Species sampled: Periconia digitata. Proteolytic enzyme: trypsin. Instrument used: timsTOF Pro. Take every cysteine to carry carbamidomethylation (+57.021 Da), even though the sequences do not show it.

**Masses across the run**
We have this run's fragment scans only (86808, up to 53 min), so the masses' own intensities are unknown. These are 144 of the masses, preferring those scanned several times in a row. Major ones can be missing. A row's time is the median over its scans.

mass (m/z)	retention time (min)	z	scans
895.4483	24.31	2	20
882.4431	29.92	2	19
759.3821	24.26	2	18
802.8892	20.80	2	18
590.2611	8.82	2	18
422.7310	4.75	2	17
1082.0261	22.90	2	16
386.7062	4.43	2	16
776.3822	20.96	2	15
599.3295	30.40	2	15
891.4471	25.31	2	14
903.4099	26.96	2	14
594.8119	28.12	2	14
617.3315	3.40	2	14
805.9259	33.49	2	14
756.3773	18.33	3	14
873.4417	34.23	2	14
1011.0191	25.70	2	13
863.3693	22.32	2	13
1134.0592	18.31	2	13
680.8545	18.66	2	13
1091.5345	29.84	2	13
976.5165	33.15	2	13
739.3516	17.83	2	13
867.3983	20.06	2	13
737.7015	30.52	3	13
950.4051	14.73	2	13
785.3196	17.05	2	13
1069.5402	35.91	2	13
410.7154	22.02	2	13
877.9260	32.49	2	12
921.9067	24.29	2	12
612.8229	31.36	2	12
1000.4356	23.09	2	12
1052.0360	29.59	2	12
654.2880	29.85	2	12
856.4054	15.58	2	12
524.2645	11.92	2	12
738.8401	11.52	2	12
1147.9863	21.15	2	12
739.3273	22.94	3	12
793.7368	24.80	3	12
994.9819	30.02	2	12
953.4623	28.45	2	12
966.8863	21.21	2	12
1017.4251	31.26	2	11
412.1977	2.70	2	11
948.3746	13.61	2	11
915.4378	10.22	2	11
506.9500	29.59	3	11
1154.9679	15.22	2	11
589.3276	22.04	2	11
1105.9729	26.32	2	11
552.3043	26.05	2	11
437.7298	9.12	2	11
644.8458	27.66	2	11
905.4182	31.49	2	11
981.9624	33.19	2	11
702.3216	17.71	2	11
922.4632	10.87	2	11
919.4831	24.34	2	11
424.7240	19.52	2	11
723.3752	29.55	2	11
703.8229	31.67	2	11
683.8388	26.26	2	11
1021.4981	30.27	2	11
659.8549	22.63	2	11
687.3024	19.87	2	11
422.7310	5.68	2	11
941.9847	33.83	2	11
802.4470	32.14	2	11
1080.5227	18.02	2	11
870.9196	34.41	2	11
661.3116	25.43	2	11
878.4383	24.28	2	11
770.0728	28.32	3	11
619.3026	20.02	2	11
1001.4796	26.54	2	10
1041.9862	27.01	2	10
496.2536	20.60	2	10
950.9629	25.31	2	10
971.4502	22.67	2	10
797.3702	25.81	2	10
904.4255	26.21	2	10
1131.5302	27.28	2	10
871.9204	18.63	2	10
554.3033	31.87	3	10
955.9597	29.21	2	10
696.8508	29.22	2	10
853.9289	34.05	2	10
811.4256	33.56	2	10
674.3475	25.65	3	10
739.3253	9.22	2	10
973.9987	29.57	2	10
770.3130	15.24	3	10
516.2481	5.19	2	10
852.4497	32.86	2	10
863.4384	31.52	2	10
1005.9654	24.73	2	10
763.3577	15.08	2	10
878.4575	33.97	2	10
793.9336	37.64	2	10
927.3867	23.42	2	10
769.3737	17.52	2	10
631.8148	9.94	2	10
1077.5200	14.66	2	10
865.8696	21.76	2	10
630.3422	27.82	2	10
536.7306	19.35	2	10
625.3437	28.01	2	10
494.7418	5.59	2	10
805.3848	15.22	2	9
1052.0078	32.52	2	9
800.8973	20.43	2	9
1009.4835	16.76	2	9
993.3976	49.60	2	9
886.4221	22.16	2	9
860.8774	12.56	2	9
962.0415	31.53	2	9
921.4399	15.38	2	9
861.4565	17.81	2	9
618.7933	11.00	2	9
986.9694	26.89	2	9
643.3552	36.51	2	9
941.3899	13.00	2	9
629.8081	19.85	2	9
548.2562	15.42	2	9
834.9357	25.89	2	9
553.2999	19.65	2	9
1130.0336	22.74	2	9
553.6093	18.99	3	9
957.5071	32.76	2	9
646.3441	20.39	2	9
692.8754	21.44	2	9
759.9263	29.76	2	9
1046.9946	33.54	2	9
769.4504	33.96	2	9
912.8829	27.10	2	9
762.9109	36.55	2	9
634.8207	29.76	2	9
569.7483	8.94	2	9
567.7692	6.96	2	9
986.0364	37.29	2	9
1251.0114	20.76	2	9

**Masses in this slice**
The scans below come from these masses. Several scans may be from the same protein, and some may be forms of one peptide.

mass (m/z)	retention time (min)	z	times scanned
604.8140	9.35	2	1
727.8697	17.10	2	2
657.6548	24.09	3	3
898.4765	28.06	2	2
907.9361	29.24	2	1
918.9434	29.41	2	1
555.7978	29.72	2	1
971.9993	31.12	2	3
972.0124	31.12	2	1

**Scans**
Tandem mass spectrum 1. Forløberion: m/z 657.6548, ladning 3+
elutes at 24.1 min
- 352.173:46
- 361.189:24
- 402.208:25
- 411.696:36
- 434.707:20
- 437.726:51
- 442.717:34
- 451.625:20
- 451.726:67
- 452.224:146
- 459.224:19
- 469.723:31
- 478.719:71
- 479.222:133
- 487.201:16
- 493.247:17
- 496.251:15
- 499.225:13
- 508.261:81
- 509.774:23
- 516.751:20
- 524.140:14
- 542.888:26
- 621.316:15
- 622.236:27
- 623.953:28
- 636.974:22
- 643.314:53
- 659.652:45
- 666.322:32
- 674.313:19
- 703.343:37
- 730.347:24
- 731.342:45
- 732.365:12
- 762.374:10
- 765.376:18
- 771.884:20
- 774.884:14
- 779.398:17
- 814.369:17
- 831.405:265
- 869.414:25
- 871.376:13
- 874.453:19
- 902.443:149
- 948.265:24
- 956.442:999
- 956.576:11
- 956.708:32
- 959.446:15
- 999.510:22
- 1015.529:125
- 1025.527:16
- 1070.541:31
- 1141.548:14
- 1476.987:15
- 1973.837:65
Likeliest peptide: VHPASPNQALPESFASYR
ID confidence: strong
Peaks accounted for: [(352.173, "b7 2+"), (442.717, "b9-H2O 2+"), (451.726, "b9 2+"), (469.723, "y8-H2O 2+"), (478.719, "y8 2+"), (479.222, "y4-NH3"), (496.251, "y4"), (508.261, "b10 2+"), (621.316, "b12 2+"), (643.314, "y5"), (703.343, "b7"), (730.347, "y6"), (731.342, "y13-H2O 2+"), (765.376, "b15-NH3 2+"), (774.884, "y14-H2O 2+"), (814.369, "b8-NH3"), (831.405, "b8"), (874.453, "a9"), (902.443, "b9"), (956.442, "y8"), (1015.529, "b10")]

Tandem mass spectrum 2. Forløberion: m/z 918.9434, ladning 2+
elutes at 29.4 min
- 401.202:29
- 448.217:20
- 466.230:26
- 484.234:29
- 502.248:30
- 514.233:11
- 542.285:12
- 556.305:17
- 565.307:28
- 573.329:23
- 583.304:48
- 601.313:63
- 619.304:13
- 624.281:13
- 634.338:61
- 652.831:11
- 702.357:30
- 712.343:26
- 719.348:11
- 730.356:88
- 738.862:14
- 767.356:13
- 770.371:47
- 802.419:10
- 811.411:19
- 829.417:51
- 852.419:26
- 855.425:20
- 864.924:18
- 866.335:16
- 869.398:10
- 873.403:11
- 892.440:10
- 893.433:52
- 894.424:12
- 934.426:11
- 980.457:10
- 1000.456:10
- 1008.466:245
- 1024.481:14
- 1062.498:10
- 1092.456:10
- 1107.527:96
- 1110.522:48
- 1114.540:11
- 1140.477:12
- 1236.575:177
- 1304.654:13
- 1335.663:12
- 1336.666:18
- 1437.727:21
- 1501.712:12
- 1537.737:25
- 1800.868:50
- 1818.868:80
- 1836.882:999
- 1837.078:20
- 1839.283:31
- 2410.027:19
Likeliest peptide: EGITTVEVDCVSETGIK
ID confidence: very strong
Peaks accounted for: [(401.202, "b4"), (484.234, "b5-H2O"), (502.248, "b5"), (583.304, "b6-H2O"), (601.313, "b6"), (634.338, "y6"), (712.343, "b7-H2O"), (730.356, "b7"), (811.411, "b8-H2O"), (829.417, "b8"), (893.433, "y8"), (1008.466, "y9"), (1107.527, "y10"), (1236.575, "y11"), (1537.737, "y14"), (1836.882, "precursor")]

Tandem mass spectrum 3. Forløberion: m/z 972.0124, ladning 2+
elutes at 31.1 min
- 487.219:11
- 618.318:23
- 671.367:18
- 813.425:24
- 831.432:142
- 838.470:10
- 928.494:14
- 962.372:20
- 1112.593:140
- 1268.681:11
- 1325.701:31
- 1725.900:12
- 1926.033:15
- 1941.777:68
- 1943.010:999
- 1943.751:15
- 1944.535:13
Likeliest peptide: FATGQIGGVPGSSLGPIEAGK
ID confidence: strong
Peaks accounted for: [(618.318, "b6"), (671.367, "y7"), (813.425, "b9-H2O"), (831.432, "b9"), (928.494, "b10"), (1112.593, "y12"), (1268.681, "y14"), (1325.701, "y15"), (1943.010, "precursor")]

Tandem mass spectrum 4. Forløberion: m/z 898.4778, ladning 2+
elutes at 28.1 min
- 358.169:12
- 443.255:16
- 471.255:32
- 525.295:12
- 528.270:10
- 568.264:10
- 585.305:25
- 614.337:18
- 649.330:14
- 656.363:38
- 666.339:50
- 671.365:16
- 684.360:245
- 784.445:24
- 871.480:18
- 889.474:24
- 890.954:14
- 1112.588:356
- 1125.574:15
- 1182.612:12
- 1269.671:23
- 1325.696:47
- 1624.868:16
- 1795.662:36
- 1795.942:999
Relative to scan 3, the neutral mass is about 147.07 Da lighter. Shared peaks include that scan's y7, y12 and y15. Moved by the same mass: scan 3's b6 to 471.255 (b5 here), b9 to 684.360 (b8 here).
Likeliest peptide: ATGQIGGVPGSSLGPIEAGK
ID confidence: strong
Peaks accounted for: [(358.169, "b4"), (443.255, "a5"), (471.255, "b5"), (528.270, "b6"), (568.264, "b7-NH3"), (585.305, "b7"), (614.337, "y6"), (656.363, "a8"), (666.339, "b8-H2O"), (671.365, "y7"), (684.360, "b8"), (784.445, "y8"), (871.480, "y9"), (889.474, "precursor-H2O 2+"), (1112.588, "y12"), (1125.574, "b13"), (1182.612, "b14"), (1325.696, "y15"), (1795.942, "precursor")]

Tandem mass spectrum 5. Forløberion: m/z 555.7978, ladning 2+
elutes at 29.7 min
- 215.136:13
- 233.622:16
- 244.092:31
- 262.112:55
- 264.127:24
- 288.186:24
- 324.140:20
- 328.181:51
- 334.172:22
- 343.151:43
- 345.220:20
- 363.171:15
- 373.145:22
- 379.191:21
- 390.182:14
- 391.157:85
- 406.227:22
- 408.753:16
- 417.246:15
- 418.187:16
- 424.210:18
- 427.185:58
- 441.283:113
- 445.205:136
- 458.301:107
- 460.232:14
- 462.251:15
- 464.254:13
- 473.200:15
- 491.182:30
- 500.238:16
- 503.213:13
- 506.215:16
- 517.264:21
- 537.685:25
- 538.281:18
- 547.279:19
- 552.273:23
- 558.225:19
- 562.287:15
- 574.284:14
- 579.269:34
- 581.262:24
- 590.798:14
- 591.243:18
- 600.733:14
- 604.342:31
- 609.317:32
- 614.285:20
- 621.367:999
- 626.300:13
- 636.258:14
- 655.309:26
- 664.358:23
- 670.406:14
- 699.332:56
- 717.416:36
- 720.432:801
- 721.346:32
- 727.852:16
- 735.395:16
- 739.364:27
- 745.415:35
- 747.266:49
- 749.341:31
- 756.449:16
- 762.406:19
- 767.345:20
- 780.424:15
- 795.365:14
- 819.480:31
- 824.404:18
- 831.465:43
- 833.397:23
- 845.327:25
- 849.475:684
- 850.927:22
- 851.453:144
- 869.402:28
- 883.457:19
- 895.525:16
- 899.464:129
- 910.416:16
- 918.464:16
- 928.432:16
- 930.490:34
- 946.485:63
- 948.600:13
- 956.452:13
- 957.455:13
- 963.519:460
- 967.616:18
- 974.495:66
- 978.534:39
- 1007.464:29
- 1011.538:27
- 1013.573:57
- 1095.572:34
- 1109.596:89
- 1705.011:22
Likeliest peptide: FNEVYLGLR
ID confidence: very strong
Peaks accounted for: [(244.092, "int NE"), (262.112, "b2"), (334.172, "int YLG"), (345.220, "y3"), (373.145, "b3-H2O"), (391.157, "b3"), (441.283, "y4-NH3"), (458.301, "y4"), (473.200, "b4-NH3"), (547.279, "precursor-NH3 2+"), (604.342, "y5-NH3"), (621.367, "y5"), (636.258, "b5-NH3"), (720.432, "y6"), (749.341, "b6-NH3"), (831.465, "y7-H2O"), (849.475, "y7"), (918.464, "b8-H2O"), (946.485, "y8-NH3"), (963.519, "y8")]
Probably mixed in: EIMEFISDK, 2+, precursor 556.27. Ions: y4 462.251, b4 503.213, y5 609.317, y7 869.402

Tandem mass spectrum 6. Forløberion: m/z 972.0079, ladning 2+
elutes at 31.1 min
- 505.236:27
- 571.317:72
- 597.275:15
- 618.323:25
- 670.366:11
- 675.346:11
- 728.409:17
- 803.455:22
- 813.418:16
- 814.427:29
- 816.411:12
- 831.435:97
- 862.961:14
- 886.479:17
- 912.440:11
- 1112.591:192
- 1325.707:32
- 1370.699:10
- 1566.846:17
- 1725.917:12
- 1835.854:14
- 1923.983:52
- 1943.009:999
The same precursor as scan 3 and at about the same time. Recurring here: scan 3's b6, b9, y12 and y15.
Likeliest peptide: FATGQIGGVPGSSLGPIEAGK
ID confidence: strong
Peaks accounted for: [(505.236, "b5"), (618.323, "b6"), (675.346, "b7"), (813.418, "b9-H2O"), (831.435, "b9"), (862.961, "y19 2+"), (1112.591, "y12"), (1325.707, "y15"), (1566.846, "y17"), (1943.009, "precursor")]

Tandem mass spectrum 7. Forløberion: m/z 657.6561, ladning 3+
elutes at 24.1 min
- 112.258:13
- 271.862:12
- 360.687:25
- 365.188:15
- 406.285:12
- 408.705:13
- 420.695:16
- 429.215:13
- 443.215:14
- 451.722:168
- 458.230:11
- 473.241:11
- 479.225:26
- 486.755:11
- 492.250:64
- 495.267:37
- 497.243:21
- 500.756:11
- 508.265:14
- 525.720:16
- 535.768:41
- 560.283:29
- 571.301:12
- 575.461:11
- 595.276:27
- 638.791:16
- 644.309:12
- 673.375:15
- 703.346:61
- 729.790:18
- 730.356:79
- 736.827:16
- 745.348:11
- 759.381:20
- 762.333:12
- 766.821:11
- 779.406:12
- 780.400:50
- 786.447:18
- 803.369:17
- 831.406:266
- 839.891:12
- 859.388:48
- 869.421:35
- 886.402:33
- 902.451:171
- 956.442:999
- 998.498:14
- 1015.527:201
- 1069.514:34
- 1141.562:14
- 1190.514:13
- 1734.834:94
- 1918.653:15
Same precursor as scan 1 and at about the same time. The peaks in common include scan 1's b7, b8, b9, b9 2+, b10, b10 2+, y6 and y8.
Likeliest peptide: VHPASPNQALPESFASYR
ID confidence: strong
Peaks accounted for: [(443.215, "b9-NH3 2+"), (451.722, "b9 2+"), (479.225, "y4-NH3"), (492.250, "b5"), (508.265, "b10 2+"), (571.301, "b6-H2O"), (595.276, "int PASPNQ"), (703.346, "b7"), (730.356, "y6"), (831.406, "b8"), (859.388, "y7"), (902.451, "b9"), (956.442, "y8"), (998.498, "b10-NH3"), (1015.527, "b10"), (1069.514, "y9"), (1734.834, "y16")]

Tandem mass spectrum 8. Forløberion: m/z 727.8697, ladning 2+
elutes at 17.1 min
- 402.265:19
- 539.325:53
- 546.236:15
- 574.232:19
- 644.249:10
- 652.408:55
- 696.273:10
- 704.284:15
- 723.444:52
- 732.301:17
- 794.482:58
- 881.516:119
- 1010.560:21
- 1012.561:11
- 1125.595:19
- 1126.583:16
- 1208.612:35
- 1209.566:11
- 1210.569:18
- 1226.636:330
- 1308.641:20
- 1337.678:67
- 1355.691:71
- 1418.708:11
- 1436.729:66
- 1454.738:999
Likeliest peptide: VETDESAALHGVVK
ID confidence: very strong
Peaks accounted for: [(402.265, "y4"), (539.325, "y5"), (546.236, "a5"), (574.232, "b5"), (652.408, "y6"), (723.444, "y7"), (732.301, "b7"), (794.482, "y8"), (881.516, "y9"), (1010.560, "y10"), (1125.595, "y11"), (1208.612, "y12-H2O"), (1209.566, "b12"), (1226.636, "y12"), (1308.641, "b13"), (1337.678, "y13-H2O"), (1355.691, "y13"), (1454.738, "precursor")]

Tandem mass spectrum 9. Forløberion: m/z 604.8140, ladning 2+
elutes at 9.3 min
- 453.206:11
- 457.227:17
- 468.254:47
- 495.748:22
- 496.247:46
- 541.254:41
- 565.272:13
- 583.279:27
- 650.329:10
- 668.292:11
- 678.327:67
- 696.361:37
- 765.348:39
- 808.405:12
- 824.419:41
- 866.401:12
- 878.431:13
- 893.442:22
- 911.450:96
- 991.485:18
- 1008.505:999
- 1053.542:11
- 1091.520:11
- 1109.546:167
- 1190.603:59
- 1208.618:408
Likeliest peptide: VTPSQIDHSPK
ID confidence: very strong
Peaks accounted for: [(453.206, "int IDHS"), (468.254, "y4"), (495.748, "y9-H2O 2+"), (496.247, "y9-NH3 2+"), (541.254, "int PSQID"), (565.272, "y5-H2O"), (583.279, "y5"), (696.361, "y6"), (824.419, "y7"), (878.431, "b8"), (893.442, "y8-H2O"), (911.450, "y8"), (991.485, "y9-NH3"), (1008.505, "y9"), (1109.546, "y10"), (1208.618, "precursor")]

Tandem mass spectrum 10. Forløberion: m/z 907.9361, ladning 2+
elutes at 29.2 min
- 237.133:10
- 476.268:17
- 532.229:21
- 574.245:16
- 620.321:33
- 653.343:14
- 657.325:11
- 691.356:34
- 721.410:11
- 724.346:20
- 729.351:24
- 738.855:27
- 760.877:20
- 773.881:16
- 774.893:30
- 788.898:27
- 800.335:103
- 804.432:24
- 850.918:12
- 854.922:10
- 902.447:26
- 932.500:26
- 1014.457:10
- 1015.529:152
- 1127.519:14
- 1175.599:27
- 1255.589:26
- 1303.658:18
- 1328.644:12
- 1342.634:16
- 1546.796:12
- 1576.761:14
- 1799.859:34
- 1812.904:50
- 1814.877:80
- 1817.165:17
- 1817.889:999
Against scan 7, this peptide measures about 156.09 Da lighter. Recurring here: scan 7's b9 and b10. Shifted by that mass: that scan's y8 to 800.335 (y7 here).
Likeliest peptide: VHPASPNQALPESFASY
ID confidence: strong
Peaks accounted for: [(237.133, "b2"), (574.245, "y5"), (729.351, "b14-H2O 2+"), (773.881, "b15 2+"), (800.335, "y7"), (902.447, "b9"), (1015.529, "b10"), (1328.644, "b13")]

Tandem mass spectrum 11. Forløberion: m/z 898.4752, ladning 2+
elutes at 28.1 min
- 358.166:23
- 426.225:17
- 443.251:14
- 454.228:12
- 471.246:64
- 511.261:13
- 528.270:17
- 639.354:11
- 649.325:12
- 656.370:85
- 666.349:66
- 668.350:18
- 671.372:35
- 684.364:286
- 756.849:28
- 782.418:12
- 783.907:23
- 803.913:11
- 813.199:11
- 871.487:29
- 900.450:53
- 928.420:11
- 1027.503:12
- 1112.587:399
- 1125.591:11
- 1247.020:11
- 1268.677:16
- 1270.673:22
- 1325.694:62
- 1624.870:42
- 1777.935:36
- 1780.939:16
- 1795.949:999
Same precursor as scan 4 and at about the same time. Shared peaks include that scan's b4, b6, b8, b13, y7, y9, y12 and y15.
Likeliest peptide: ATGQIGGVPGSSLGPIEAGK
ID confidence: strong
Peaks accounted for: [(358.166, "b4"), (454.228, "b5-NH3"), (471.246, "y10-NH3 2+"), (511.261, "b6-NH3"), (528.270, "b6"), (656.370, "a8"), (666.349, "b8-H2O"), (671.372, "y7"), (684.364, "b8"), (803.913, "y18-NH3 2+"), (871.487, "y9"), (1112.587, "y12"), (1125.591, "b13"), (1268.677, "y14"), (1325.694, "y15"), (1795.949, "precursor")]

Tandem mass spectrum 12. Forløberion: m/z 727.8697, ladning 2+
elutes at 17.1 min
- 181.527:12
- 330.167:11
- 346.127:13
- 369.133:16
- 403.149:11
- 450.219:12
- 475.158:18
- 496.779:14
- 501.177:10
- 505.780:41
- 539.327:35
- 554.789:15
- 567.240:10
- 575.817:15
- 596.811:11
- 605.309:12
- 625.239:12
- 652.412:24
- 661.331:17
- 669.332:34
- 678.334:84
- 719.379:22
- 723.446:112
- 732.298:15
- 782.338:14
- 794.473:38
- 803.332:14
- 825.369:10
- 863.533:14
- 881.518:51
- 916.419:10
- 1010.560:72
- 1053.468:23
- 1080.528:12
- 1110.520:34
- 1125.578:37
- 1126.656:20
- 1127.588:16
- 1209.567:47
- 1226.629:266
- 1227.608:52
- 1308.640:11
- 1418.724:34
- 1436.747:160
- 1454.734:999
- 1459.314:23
The same precursor as scan 8 and at about the same time. Shared peaks include scan 8's y5, y6, y7, y8, y9, y10, y11 and y12.
Likeliest peptide: VETDESAALHGVVK
ID confidence: very strong
Peaks accounted for: [(330.167, "b3"), (496.779, "y10-H2O 2+"), (505.780, "y10 2+"), (539.327, "y5"), (554.789, "y11-NH3 2+"), (605.309, "y12-NH3 2+"), (652.412, "y6"), (669.332, "y13-H2O 2+"), (678.334, "y13 2+"), (723.446, "y7"), (732.298, "b7"), (794.473, "y8"), (803.332, "b8"), (881.518, "y9"), (916.419, "b9"), (1010.560, "y10"), (1053.468, "b10"), (1110.520, "b11"), (1125.578, "y11"), (1209.567, "b12"), (1226.629, "y12"), (1308.640, "b13"), (1454.734, "precursor")]

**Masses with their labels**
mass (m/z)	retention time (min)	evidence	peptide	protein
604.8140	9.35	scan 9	VTPSQIDHSPK	Uncharacterized protein (A0A9W4UN59)
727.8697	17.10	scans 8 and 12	VETDESAALHGVVK	NAD(P)-binding protein (A0A9W4XMQ5)
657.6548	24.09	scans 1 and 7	VHPASPNQALPESFASYR	Uncharacterized protein (A0A9W4UN59)
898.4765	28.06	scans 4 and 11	ATGQIGGVPGSSLGPIEAGK	Uncharacterized protein (A0A9W4UN59)
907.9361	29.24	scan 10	VHPASPNQALPESFASY	Uncharacterized protein (A0A9W4UN59)
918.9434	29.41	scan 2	EGITTVEVDCVSETGIK	NAD(P)-binding protein (A0A9W4XMQ5)
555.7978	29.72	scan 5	FNEVYLGLR	NAD(P)-binding protein (A0A9W4XMQ5)
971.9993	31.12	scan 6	FATGQIGGVPGSSLGPIEAGK	Uncharacterized protein (A0A9W4UN59)
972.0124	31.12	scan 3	FATGQIGGVPGSSLGPIEAGK	Uncharacterized protein (A0A9W4UN59)

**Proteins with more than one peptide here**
- Scans 1, 3, 4, 6, 7, 9, 10 and 11: 5 peptides of Uncharacterized protein (PDIGIT_LOCUS11497, A0A9W4UN59). These scans cover residues 22-50 and 64-84 of its 119 residues.
- Scans 2, 5, 8 and 12: 3 peptides of NAD(P)-binding protein (PDIGIT_LOCUS10752, A0A9W4XMQ5). These scans cover residues 53-69 and 180-202 of its 244 residues.